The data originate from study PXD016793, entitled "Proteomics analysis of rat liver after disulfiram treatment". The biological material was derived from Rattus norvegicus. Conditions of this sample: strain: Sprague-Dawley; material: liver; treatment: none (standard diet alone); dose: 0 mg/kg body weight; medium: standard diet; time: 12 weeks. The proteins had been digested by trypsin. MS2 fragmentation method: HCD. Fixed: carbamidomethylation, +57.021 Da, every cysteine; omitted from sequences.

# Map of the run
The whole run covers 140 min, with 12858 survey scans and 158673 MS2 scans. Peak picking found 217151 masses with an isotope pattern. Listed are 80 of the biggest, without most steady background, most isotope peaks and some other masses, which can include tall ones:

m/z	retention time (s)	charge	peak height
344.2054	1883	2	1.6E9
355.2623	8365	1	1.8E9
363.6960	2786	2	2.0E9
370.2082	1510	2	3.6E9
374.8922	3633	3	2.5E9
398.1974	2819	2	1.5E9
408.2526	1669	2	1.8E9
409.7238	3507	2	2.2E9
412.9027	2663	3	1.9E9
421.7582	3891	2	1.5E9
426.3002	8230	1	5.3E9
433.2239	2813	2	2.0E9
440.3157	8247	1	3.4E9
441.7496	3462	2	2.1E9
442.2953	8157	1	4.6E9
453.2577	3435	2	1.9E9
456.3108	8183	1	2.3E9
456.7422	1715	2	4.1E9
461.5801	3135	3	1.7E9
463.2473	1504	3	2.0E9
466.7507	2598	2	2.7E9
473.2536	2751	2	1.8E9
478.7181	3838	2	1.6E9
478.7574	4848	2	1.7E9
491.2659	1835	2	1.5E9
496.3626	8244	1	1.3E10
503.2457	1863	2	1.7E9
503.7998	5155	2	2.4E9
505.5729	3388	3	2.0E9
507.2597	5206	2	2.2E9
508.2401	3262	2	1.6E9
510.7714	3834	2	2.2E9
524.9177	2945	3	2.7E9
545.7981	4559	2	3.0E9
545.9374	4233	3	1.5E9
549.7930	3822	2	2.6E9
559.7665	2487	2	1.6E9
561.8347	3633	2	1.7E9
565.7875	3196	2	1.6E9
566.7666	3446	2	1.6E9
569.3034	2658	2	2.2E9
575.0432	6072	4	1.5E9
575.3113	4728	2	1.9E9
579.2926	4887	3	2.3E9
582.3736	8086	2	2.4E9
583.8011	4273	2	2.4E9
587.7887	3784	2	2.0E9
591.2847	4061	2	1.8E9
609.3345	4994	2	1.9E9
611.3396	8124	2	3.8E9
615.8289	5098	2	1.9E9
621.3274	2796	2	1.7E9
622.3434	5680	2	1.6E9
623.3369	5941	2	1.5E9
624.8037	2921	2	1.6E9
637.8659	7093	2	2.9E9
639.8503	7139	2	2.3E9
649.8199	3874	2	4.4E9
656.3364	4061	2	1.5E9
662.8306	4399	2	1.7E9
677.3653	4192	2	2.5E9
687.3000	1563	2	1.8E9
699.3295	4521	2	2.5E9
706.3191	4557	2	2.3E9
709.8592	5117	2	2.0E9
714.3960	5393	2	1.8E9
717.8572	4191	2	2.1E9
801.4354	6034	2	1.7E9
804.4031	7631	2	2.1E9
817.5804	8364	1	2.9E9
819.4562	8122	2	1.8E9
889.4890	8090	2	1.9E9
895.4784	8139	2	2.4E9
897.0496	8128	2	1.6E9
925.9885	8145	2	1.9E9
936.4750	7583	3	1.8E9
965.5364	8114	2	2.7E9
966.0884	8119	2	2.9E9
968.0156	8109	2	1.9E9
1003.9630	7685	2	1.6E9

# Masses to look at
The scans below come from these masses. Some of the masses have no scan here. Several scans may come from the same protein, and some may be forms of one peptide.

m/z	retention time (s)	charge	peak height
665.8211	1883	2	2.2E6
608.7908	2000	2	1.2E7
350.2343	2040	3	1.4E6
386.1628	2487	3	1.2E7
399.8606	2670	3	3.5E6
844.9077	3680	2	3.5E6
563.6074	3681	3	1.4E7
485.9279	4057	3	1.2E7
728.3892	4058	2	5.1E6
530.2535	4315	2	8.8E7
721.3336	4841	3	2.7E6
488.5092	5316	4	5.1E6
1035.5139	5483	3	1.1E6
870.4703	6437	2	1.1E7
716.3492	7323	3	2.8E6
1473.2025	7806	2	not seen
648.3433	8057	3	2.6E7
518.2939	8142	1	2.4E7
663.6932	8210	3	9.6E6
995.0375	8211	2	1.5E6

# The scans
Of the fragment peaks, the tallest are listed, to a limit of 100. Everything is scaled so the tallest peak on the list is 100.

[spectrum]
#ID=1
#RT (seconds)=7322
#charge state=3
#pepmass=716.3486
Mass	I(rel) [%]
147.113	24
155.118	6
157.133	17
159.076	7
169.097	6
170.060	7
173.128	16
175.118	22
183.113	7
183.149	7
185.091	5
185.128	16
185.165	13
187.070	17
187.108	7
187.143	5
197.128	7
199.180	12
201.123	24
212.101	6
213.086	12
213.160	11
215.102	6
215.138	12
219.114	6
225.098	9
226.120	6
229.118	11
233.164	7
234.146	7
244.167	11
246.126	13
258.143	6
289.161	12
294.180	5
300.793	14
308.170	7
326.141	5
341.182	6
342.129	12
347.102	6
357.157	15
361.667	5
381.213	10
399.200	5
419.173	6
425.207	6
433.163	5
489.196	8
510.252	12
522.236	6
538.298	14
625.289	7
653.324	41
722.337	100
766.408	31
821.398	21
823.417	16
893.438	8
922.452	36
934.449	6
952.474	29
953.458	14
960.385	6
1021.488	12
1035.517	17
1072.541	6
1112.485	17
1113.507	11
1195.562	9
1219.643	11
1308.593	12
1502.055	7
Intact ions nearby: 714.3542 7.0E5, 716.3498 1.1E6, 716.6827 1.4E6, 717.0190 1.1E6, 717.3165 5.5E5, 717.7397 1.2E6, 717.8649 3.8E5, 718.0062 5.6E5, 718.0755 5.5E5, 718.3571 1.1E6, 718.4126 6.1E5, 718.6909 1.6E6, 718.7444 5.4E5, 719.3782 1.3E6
Sequence: HSTVLDIGECLTVPDEFSK
Conf.: secure, 99%
Explained peaks: 147.11 -> y1; 159.08 -> internal GE-CO; 173.13 -> internal TV-CO; 183.11 -> internal TV-H2O; 185.09 -> internal PD-CO; 185.17 -> internal VL-CO; 187.07 -> internal GE; 187.14 -> internal LT-CO; 197.13 -> internal VP; 201.12 -> internal TV; 213.09 -> internal PD; 213.16 -> internal VL; 215.14 -> internal LT; 225.10 -> b2; 229.12 -> internal LD; 234.15 -> y2; 326.14 -> b3; 342.13 -> internal PDE; 347.10 -> internal GEC; 361.67 -> y6++; 381.21 -> y3; 425.21 -> b4; 489.20 -> internal PDEF; 510.25 -> y4; 538.30 -> b5; 625.29 -> y5; 653.32 -> b6; 722.34 -> y6; 766.41 -> b7; 821.40 -> y7; 823.42 -> b8; 922.45 -> y8; 934.45 -> b9-H2O; 952.47 -> b9; 953.46 -> y17-NH3++; 1035.52 -> y9; 1112.49 -> b10; 1195.56 -> y10

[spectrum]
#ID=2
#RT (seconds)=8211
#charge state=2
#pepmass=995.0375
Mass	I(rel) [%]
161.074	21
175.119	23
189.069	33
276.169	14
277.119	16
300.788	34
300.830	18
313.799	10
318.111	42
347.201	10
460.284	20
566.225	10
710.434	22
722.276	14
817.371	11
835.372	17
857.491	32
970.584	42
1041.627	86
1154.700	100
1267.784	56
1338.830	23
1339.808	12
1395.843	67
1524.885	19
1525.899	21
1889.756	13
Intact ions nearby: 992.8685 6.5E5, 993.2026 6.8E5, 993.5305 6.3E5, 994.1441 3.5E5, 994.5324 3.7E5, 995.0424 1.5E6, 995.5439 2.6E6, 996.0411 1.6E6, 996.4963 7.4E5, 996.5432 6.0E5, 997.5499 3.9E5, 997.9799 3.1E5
Sequence: GMEFEGAIIALFHLLATR
Conf.: secure, 99%
Explained peaks: 161.07 -> a2; 175.12 -> y1; 189.07 -> b2; 276.17 -> y2; 277.12 -> internal EF; 318.11 -> b3; 347.20 -> y3; 460.28 -> y4; 710.43 -> y6; 722.28 -> b7; 817.37 -> b8-H2O; 835.37 -> b8; 857.49 -> y7; 970.58 -> y8; 1041.63 -> y9; 1154.70 -> y10; 1267.78 -> y11; 1338.83 -> y12; 1395.84 -> y13; 1524.89 -> y14; 1525.90 -> y14 iso1

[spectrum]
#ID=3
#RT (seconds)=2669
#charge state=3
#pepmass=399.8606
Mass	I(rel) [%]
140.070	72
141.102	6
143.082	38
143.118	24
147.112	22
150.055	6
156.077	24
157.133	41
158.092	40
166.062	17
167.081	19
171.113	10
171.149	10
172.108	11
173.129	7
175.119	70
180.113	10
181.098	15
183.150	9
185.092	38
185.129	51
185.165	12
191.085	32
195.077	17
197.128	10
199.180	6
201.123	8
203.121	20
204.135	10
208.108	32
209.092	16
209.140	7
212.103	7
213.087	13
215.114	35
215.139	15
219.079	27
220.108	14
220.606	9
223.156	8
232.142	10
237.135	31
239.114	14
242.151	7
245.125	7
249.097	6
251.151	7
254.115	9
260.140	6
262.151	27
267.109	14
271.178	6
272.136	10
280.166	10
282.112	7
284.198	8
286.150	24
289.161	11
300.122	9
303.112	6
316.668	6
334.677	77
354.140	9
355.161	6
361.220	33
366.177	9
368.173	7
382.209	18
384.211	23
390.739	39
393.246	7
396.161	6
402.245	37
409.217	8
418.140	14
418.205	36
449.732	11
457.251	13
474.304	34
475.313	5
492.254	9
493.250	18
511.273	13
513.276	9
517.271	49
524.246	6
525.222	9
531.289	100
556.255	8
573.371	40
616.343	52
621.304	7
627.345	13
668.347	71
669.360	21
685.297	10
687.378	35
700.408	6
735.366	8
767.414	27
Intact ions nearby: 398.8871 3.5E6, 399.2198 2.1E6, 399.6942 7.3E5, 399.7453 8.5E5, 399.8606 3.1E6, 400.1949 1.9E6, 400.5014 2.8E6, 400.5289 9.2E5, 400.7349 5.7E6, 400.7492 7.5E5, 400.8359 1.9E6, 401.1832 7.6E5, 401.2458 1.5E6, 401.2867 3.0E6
Sequence: [Glu->pyro-Glu]-ETSMVHELNR
Conf.: favoured, 65%
Explained peaks: 158.09 -> y1-NH3; 175.12 -> y1; 185.09 -> a2; 195.08 -> b2-H2O; 213.09 -> b2; 272.14 -> y2-NH3; 282.11 -> b3-H2O; 289.16 -> y2; 300.12 -> b3; 334.68 -> y5++; 366.18 -> internal VHE; 368.17 -> internal MVH; 384.21 -> y6++; 402.25 -> y3; 449.73 -> y7++; 493.25 -> y8++; 513.28 -> y4-H2O; 531.29 -> y4; 668.35 -> y5; 767.41 -> y6

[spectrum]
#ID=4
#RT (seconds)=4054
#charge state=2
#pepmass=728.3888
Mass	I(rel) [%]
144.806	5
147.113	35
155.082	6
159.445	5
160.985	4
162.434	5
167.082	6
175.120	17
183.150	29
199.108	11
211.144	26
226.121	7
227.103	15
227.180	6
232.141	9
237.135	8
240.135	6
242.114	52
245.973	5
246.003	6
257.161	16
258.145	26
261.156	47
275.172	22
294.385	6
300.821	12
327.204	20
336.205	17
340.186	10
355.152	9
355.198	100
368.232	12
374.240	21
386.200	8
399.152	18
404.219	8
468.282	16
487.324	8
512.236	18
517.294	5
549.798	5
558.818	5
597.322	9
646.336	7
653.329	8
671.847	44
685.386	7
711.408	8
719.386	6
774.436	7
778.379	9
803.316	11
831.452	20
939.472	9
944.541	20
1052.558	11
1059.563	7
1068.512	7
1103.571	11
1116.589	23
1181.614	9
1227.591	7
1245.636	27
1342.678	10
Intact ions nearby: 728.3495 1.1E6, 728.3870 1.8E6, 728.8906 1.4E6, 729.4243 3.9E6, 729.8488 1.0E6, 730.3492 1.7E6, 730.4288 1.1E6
Sequence: LPEGDLGKEIEQK
Conf.: secure, 99%
Explained peaks: 147.11 -> y1; 183.15 -> a2; 199.11 -> internal PE-CO; 211.14 -> b2; 227.10 -> internal PE; 257.16 -> y2-H2O; 258.15 -> y2-NH3; 275.17 -> y2; 340.19 -> b3; 386.20 -> y3-H2O; 399.15 -> internal PEGD; 404.22 -> y3; 512.24 -> b5; 517.29 -> y4; 549.80 -> y10-H2O++; 646.34 -> y5; 671.85 -> y12++; 719.39 -> parent-H2O++; 774.44 -> y6; 831.45 -> y7; 939.47 -> b9; 944.54 -> y8; 1052.56 -> b10; 1059.56 -> y9; 1116.59 -> y10; 1181.61 -> b11; 1245.64 -> y11; 1342.68 -> y12

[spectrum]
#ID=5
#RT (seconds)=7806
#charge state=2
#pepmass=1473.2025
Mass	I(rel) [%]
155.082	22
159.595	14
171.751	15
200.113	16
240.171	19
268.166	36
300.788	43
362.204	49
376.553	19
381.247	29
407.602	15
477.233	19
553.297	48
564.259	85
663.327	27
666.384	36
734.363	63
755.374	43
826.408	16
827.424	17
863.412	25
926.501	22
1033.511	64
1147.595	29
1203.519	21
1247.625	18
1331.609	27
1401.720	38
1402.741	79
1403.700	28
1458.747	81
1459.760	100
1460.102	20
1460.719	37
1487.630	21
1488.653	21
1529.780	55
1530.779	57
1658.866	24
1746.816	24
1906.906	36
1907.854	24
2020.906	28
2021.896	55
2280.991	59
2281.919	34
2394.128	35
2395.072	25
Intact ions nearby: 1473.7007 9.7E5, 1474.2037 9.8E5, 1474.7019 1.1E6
Sequence: VGEPGILCVDCSEAGPGTLGLEAVSDSGAK
Conf.: secure, 99%
Explained peaks: 268.17 -> internal PGI; 362.20 -> y4; 381.25 -> internal PGIL; 477.23 -> y5; 553.30 -> b6; 564.26 -> y6; 663.33 -> y7; 666.38 -> b7; 734.36 -> y8; 826.41 -> b8; 863.41 -> y9; 1033.51 -> y11; 1247.63 -> y13; 1401.72 -> y15; 1458.75 -> y16; 1459.76 -> y16 iso1; 1487.63 -> b14; 1529.78 -> y17; 1530.78 -> y17 iso1; 2020.91 -> y21; 2021.90 -> y21 iso1

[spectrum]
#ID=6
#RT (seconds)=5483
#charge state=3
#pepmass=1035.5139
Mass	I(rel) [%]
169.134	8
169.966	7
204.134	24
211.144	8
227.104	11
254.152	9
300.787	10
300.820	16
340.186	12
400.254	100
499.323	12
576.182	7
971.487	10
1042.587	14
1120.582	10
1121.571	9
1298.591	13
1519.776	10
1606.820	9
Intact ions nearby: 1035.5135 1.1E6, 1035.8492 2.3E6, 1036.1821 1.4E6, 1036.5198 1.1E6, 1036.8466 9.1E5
Sequence: IPEINSSDM[Oxidation]SAHVTSPSGHVTEAEIVPVGK
Conf.: probable, 90%
Explained peaks: 204.13 -> y2; 211.14 -> b2; 227.10 -> internal PE; 254.15 -> internal PVG; 340.19 -> b3; 400.25 -> y4; 499.32 -> y5

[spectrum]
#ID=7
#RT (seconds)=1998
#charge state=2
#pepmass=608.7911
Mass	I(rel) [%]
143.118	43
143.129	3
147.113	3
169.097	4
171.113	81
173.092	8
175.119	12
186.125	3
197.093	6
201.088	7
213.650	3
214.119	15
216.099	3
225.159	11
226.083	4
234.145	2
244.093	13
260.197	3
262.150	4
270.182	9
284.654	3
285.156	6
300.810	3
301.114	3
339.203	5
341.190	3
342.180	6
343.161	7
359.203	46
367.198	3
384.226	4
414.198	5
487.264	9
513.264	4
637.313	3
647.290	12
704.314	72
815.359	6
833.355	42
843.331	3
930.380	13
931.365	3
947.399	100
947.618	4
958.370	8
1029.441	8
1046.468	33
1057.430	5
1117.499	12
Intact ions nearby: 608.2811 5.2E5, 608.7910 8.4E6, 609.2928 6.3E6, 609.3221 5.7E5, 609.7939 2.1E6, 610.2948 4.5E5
Sequence: VAVNEGCQPSR
Conf.: secure, 99%
Explained peaks: 143.12 -> a2; 171.11 -> b2; 175.12 -> y1; 186.13 -> internal VN-CO; 214.12 -> internal VN; 216.10 -> internal NE-CO; 226.08 -> internal NE-H2O; 244.09 -> internal NE; 262.15 -> y2; 270.18 -> b3; 285.16 -> internal AVN; 301.11 -> internal NEG; 341.19 -> y3-H2O; 342.18 -> y3-NH3; 343.16 -> internal VNE; 359.20 -> y3; 367.20 -> b4-NH3; 384.23 -> b4; 414.20 -> internal AVNE; 487.26 -> y4; 513.26 -> b5; 647.29 -> y5; 704.31 -> y6; 833.36 -> y7; 930.38 -> y8-NH3; 947.40 -> y8; 1029.44 -> y9-NH3; 1046.47 -> y9; 1117.50 -> y10

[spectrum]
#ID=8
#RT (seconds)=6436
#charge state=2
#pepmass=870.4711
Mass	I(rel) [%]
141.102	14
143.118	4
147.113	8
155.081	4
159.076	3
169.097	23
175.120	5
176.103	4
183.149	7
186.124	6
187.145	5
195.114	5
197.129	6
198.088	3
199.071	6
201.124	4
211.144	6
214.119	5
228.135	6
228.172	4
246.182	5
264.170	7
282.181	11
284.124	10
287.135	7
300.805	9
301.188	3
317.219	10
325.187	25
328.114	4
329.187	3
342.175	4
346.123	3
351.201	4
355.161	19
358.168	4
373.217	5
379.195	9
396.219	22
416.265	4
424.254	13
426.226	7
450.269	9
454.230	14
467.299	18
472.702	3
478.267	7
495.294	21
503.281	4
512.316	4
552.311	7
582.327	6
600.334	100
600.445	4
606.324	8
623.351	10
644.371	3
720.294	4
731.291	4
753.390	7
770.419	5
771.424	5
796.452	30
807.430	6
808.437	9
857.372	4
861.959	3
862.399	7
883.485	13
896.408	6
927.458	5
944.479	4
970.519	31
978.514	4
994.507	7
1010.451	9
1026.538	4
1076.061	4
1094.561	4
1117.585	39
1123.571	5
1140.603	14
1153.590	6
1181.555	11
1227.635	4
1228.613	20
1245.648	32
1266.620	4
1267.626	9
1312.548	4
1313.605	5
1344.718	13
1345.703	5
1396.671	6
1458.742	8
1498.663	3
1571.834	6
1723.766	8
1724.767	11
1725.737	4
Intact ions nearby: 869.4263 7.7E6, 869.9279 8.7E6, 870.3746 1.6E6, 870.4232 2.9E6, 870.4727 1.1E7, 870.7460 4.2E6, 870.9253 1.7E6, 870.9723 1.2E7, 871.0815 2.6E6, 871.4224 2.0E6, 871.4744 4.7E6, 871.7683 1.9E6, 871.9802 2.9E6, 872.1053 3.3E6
Sequence: APLNVQFSSPVPGEAVK
Conf.: secure, 99%
Explained peaks: 141.10 -> a2; 147.11 -> y1; 155.08 -> internal PG; 169.10 -> b2; 183.15 -> internal PL-CO; 186.12 -> internal NV-CO; 197.13 -> internal PV; 211.14 -> internal PL; 214.12 -> internal NV; 228.14 -> internal LN; 228.17 -> y2-H2O; 246.18 -> y2; 264.17 -> b3-H2O; 282.18 -> b3; 284.12 -> internal PGE; 317.22 -> y3; 325.19 -> internal PLN; 342.18 -> internal NVQ; 351.20 -> internal PVPG; 355.16 -> internal PGEA; 379.20 -> b4-NH3; 396.22 -> b4; 424.25 -> internal PLNV; 454.23 -> internal PGEAV; 467.30 -> a5; 478.27 -> b5-NH3; 495.29 -> b5; 503.28 -> y5; 552.31 -> internal PLNVQ; 582.33 -> y6-H2O; 600.33 -> y6; 606.32 -> b6-NH3; 623.35 -> b6; 753.39 -> b7-NH3; 770.42 -> b7; 771.42 -> b7 iso1; 796.45 -> y8; 861.96 -> parent-NH3++; 883.49 -> y9; 927.46 -> b9-NH3; 944.48 -> b9; 970.52 -> y10; 1117.59 -> y11; 1123.57 -> b11-NH3; 1140.60 -> b11; 1227.64 -> y12-H2O; 1228.61 -> y12-NH3; 1245.65 -> y12; 1344.72 -> y13; 1458.74 -> y14; 1571.83 -> y15
Looks chimeric with: LTEENGTWYLDQIR, 2+, precursor 869.43. Ions: 175.12 -> y1; 416.27 -> y3; 644.37 -> y5; 807.43 -> y6; 1094.56 -> y8

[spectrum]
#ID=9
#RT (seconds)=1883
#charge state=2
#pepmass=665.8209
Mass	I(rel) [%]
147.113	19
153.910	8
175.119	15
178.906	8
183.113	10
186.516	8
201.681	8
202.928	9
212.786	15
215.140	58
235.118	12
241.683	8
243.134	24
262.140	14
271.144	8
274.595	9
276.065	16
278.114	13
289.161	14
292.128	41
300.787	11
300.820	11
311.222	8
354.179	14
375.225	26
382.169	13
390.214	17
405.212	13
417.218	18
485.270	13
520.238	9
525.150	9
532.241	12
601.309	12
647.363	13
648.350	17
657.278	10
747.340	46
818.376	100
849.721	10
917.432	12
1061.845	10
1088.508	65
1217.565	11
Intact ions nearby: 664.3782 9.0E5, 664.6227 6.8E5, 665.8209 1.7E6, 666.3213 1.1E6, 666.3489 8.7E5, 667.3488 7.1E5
Sequence: LEGGGVASQDQGGR
Conf.: secure, 99%
Explained peaks: 175.12 -> y1; 215.14 -> a2; 243.13 -> b2; 289.16 -> y3; 417.22 -> y4; 532.24 -> y5; 747.34 -> y7; 818.38 -> y8; 917.43 -> y9; 1088.51 -> y12; 1217.57 -> y13

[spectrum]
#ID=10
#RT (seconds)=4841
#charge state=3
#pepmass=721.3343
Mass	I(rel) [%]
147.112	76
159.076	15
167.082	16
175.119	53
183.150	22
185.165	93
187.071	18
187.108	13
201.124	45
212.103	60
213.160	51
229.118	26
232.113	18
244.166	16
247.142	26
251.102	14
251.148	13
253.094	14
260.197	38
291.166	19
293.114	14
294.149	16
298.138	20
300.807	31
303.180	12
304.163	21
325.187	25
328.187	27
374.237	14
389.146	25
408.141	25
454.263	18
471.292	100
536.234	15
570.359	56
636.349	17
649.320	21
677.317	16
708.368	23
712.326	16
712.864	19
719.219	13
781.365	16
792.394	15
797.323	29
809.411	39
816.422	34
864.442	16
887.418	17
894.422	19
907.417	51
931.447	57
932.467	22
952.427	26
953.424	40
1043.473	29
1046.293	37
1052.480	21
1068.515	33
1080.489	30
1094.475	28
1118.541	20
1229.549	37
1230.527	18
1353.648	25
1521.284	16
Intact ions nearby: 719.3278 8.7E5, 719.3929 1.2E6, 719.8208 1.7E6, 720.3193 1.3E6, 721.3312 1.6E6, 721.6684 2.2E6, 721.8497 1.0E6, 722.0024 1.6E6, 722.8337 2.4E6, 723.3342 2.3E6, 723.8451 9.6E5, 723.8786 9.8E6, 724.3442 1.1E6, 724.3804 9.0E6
Sequence: KYEDICPSTHN[Deamidated]MDVPNIK
Conf.: secure, 99%
Explained peaks: 147.11 -> y1; 260.20 -> y2; 325.19 -> internal PNI; 374.24 -> y3; 389.15 -> internal DIC; 408.14 -> internal YED; 454.26 -> y4-NH3; 471.29 -> y4; 536.23 -> b4; 570.36 -> y5; 649.32 -> b5; 677.32 -> y12++; 816.42 -> y7; 931.45 -> y8; 1068.52 -> y9; 1094.48 -> b9; 1353.65 -> y12

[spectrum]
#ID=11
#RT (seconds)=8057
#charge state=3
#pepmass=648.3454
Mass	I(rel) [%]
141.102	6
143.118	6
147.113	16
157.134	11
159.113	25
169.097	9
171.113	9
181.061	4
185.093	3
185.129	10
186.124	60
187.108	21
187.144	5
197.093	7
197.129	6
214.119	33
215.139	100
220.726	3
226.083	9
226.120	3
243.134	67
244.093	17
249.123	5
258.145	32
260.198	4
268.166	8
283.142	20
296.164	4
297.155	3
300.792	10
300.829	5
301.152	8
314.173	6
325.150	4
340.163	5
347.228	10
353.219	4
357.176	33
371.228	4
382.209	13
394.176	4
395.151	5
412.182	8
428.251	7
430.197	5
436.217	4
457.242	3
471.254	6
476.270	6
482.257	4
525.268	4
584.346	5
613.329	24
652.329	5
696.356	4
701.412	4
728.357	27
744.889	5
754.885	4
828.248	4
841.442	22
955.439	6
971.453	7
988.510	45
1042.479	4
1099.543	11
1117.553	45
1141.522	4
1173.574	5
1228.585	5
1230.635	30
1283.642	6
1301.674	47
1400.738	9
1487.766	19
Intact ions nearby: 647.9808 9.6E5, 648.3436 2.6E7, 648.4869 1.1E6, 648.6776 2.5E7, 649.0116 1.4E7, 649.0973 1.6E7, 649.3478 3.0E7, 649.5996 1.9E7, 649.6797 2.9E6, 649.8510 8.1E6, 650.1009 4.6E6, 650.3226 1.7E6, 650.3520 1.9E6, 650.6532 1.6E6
Sequence: LENVSVALEFLDHESIK
Conf.: secure, 99%
Explained peaks: 143.12 -> internal VA-CO; 147.11 -> y1; 157.13 -> internal AL-CO; 159.11 -> internal VS-CO; 169.10 -> internal VS-H2O; 171.11 -> internal VA; 185.13 -> internal AL; 186.12 -> internal NV-CO; 187.11 -> internal VS; 214.12 -> internal NV; 215.14 -> a2; 226.08 -> internal EN-H2O; 243.13 -> b2; 244.09 -> internal EN; 258.15 -> internal SVA; 260.20 -> y2; 283.14 -> internal NVS-H2O; 301.15 -> internal NVS; 314.17 -> internal ALE; 347.23 -> y3; 357.18 -> b3; 371.23 -> internal SVAL; 476.27 -> y4; 525.27 -> b5-H2O; 613.33 -> y5; 696.36 -> b7-NH3; 728.36 -> y6; 841.44 -> y7; 988.51 -> y8; 1099.54 -> y9-H2O; 1117.55 -> y9; 1230.64 -> y10; 1301.67 -> y11; 1400.74 -> y12; 1487.77 -> y13

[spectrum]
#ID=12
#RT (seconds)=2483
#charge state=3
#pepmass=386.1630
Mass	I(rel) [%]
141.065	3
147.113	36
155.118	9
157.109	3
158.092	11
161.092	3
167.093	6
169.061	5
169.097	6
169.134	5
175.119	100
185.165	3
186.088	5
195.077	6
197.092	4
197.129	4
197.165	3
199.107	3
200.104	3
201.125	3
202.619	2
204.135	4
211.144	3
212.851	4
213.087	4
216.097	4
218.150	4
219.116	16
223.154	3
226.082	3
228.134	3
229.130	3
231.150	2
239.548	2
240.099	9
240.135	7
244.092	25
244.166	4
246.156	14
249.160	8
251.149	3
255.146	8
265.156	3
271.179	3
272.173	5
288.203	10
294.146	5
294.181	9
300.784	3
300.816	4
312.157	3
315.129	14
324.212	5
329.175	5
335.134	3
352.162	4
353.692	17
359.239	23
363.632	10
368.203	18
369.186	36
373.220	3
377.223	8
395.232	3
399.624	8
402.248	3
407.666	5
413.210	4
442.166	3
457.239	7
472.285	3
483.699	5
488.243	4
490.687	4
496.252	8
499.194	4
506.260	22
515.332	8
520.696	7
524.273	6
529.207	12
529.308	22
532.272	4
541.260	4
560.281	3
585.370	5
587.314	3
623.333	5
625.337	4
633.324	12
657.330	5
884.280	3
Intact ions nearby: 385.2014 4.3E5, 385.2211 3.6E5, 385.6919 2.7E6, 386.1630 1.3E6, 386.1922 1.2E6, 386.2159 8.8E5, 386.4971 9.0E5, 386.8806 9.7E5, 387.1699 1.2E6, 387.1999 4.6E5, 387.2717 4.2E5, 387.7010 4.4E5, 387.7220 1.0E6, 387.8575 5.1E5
Sequence: no confident match

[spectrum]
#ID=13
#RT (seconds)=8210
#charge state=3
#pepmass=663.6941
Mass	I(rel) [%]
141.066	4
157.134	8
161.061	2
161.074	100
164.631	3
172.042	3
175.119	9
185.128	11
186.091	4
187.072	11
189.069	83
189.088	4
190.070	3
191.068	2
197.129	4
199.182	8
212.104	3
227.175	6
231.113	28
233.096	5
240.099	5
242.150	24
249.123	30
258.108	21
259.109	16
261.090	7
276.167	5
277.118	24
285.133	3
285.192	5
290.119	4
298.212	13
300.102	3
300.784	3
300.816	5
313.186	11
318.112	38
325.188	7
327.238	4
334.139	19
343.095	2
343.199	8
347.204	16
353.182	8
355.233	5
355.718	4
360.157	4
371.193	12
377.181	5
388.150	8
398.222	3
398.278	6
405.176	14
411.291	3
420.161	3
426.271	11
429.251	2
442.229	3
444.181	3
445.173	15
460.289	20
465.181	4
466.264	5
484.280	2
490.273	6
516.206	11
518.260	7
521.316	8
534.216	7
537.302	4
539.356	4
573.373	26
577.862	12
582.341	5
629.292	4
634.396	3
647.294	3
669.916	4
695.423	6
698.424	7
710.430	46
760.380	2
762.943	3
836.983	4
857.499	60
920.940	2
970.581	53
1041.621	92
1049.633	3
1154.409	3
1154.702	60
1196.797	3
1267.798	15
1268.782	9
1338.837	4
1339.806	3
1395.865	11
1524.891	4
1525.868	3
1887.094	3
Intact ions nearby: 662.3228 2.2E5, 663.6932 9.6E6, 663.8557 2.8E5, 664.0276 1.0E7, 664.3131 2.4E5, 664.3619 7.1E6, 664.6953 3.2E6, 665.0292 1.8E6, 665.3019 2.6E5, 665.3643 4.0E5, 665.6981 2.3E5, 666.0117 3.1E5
The same neutral mass as scan 2, at another charge and at about the same time. The peaks in common include that scan's y7, y8, y9, y10, y11, y12, y13 and y14.
Sequence: GMEFEGAIIALFHLLATR
Conf.: secure, 99%
Explained peaks: 157.13 -> internal AI-CO; 161.07 -> a2; 175.12 -> y1; 185.13 -> internal AI; 187.07 -> internal EG; 189.07 -> b2; 190.07 -> b2 iso1; 199.18 -> internal II-CO; 227.18 -> internal II; 233.10 -> internal ME-CO; 240.10 -> internal EGA-H2O; 242.15 -> internal GAI; 249.12 -> internal EF-CO; 258.11 -> internal EGA; 259.11 -> internal EF-H2O; 261.09 -> internal ME; 276.17 -> y2; 277.12 -> internal EF; 285.13 -> internal FH; 290.12 -> a3; 298.21 -> internal AII; 300.10 -> b3-H2O; 318.11 -> b3; 334.14 -> internal FEG; 347.20 -> y3; 355.23 -> internal GAII; 355.72 -> y6++; 371.19 -> internal EGAI; 398.22 -> internal LFH; 405.18 -> internal FEGA; 429.25 -> y7++; 460.29 -> y4; 465.18 -> b4; 521.32 -> y9++; 573.37 -> y5; 577.86 -> y10++; 634.40 -> y11++; 669.92 -> y12++; 698.42 -> y13++; 710.43 -> y6; 762.94 -> y14++; 857.50 -> y7; 970.58 -> y8; 1041.62 -> y9; 1154.70 -> y10; 1267.80 -> y11; 1338.84 -> y12; 1395.87 -> y13; 1524.89 -> y14

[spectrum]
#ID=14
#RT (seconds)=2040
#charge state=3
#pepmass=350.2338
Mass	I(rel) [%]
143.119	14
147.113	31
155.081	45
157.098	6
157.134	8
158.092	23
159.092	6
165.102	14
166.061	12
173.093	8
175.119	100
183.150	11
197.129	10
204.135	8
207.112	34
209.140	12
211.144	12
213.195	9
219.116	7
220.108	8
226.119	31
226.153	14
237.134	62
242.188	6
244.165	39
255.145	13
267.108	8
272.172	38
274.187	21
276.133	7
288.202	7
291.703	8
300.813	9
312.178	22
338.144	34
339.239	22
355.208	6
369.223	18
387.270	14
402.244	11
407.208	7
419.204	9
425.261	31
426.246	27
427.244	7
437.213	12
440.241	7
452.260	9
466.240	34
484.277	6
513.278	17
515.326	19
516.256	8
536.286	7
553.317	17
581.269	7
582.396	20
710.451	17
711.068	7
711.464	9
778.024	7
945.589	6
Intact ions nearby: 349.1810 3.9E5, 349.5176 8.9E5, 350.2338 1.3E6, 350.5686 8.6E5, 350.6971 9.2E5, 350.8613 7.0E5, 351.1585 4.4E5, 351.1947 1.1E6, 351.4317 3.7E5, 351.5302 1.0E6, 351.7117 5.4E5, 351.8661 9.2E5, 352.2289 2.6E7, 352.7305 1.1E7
Sequence: LKPGAPLKPK
Conf.: uncertain, 60%
Explained peaks: 147.11 -> y1; 226.15 -> y2-H2O; 242.19 -> b2; 244.17 -> y2; 291.70 -> y5++; 339.24 -> b3; 582.40 -> y5; 710.45 -> y7

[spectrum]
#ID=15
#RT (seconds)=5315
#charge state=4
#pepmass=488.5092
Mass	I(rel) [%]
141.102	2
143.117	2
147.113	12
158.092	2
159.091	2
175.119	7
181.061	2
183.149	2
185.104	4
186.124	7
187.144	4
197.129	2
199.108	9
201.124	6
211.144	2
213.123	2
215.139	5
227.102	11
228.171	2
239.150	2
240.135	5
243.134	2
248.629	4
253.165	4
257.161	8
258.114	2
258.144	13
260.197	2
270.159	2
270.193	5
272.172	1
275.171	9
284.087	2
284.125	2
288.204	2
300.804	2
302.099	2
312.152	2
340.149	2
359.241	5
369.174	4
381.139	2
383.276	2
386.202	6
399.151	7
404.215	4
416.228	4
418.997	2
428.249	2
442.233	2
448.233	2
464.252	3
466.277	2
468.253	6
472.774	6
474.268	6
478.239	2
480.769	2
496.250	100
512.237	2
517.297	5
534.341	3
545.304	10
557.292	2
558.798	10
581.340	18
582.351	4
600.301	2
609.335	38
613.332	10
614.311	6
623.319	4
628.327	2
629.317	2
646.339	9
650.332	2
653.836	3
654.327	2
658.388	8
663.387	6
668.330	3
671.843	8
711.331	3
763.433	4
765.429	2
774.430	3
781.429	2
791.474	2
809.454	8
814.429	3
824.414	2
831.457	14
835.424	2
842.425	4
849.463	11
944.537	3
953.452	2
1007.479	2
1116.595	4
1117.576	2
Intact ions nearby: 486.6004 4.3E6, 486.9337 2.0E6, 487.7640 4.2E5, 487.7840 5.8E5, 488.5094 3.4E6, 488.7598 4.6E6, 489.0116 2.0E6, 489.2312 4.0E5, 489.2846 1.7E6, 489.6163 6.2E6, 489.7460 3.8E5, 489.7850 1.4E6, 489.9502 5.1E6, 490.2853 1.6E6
Compared with scan 4, this peptide measures about 495.24 Da heavier. Shared peaks include that scan's y3, y4, y5, y6, y7, y8, y10 and y12++. Shifted by that mass: that scan's b3 to 835.42 (b7 here), b5 to 1007.48 (b9 here).
Sequence: [Glu->pyro-Glu]-EDLRLPEGDLGKEIEQK
Conf.: favoured, 75%
Explained peaks: 147.11 -> y1; 183.15 -> internal LP-CO; 186.12 -> internal GK; 199.11 -> internal PE-CO; 211.14 -> internal LP; 215.14 -> internal EI-CO; 227.10 -> internal PE; 243.13 -> internal EI; 248.63 -> b4++; 257.16 -> y2-H2O; 258.14 -> y2-NH3; 270.19 -> internal LR; 275.17 -> y2; 284.09 -> internal EGD-H2O; 284.13 -> internal PEG; 302.10 -> internal EGD; 312.15 -> a3; 340.15 -> b3; 383.28 -> internal LRL; 386.20 -> y3-H2O; 399.15 -> internal PEGD; 404.22 -> y3; 416.23 -> y7++; 428.25 -> internal LGKE; 448.23 -> y12+++; 468.25 -> a4; 472.77 -> y8++; 478.24 -> b4-H2O; 496.25 -> b4; 512.24 -> internal PEGDL; 517.30 -> y4; 558.80 -> y10++; 581.34 -> a5; 609.34 -> b5; 614.31 -> y11-H2O++; 623.32 -> y11++; 628.33 -> y5-H2O; 629.32 -> y5-NH3; 646.34 -> y5; 671.84 -> y12++; 774.43 -> y6; 814.43 -> y7-NH3; 831.46 -> y7; 835.42 -> b7; 944.54 -> y8; 1007.48 -> b9; 1116.60 -> y10

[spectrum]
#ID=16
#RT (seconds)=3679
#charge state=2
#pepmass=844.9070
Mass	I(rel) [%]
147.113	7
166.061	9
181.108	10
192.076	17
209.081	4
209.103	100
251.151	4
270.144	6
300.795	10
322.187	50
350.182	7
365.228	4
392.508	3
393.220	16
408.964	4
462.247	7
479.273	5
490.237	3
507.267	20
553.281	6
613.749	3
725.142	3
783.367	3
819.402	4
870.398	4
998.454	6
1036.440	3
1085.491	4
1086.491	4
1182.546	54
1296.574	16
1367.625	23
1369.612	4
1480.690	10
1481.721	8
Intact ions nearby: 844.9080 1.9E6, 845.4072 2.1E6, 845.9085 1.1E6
Sequence: AHIANPSGASTECFVK
Conf.: secure, 99%
Explained peaks: 147.11 -> y1; 181.11 -> a2; 209.10 -> b2; 251.15 -> internal HI; 322.19 -> b3; 365.23 -> a4; 393.22 -> b4; 479.27 -> a5; 490.24 -> b5-NH3; 507.27 -> b5; 553.28 -> y4; 783.37 -> y6; 819.40 -> b9; 870.40 -> y7; 998.45 -> y9; 1085.49 -> y10; 1086.49 -> y10 iso1; 1182.55 -> y11; 1296.57 -> b13; 1367.63 -> y13; 1480.69 -> y14

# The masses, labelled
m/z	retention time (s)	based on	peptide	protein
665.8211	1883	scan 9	LEGGGVASQDQGGR	Safb2
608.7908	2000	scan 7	VAVNEGCQPSR	Flnb
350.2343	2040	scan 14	LKPGAPLKPK (uncertain)	Flnb, if the peptide is right
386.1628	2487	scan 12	unassigned	-
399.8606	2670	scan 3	[Glu->pyro-Glu]-ETSMVHELNR (uncertain)	Sec61a1, if the peptide is right
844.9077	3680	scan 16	AHIANPSGASTECFVK	Flnb
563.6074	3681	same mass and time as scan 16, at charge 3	AHIANPSGASTECFVK	Flnb
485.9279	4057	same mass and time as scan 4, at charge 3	LPEGDLGKEIEQK	Eif5a
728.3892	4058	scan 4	LPEGDLGKEIEQK	Eif5a
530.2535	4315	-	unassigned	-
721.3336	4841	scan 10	KYEDICPSTHN[Deamidated]MDVPNIK	Eif5a
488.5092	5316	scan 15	[Glu->pyro-Glu]-EDLRLPEGDLGKEIEQK (uncertain)	Eif5a, if the peptide is right
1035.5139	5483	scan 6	IPEINSSDM[Oxidation]SAHVTSPSGHVTEAEIVPVGK	Flnb
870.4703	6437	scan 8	APLNVQFSSPVPGEAVK	Flnb
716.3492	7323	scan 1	HSTVLDIGECLTVPDEFSK	Slc25a23
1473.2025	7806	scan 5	VGEPGILCVDCSEAGPGTLGLEAVSDSGAK	Flnb
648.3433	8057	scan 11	LENVSVALEFLDHESIK	Flnb
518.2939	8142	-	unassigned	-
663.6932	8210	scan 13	GMEFEGAIIALFHLLATR	Sec61a1
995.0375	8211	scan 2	GMEFEGAIIALFHLLATR	Sec61a1

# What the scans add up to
- Scans 4 and 10: 2 peptides of Eukaryotic translation initiation factor 5A-1 (Eif5a, Q3T1J1). These scans cover residues 68-85 and 114-126 of its 154 residues. Scan 15 may belong here too.
- Scans 5, 6, 7, 8, 11 and 16: 6 peptides of Filamin B (Flnb, A0A0G2JXT8). These scans cover residues 77-93, 878-894, 1148-1177, 1268-1283, 1320-1330 and 2121-2150 of its 2602 residues. Scan 14 may belong here too.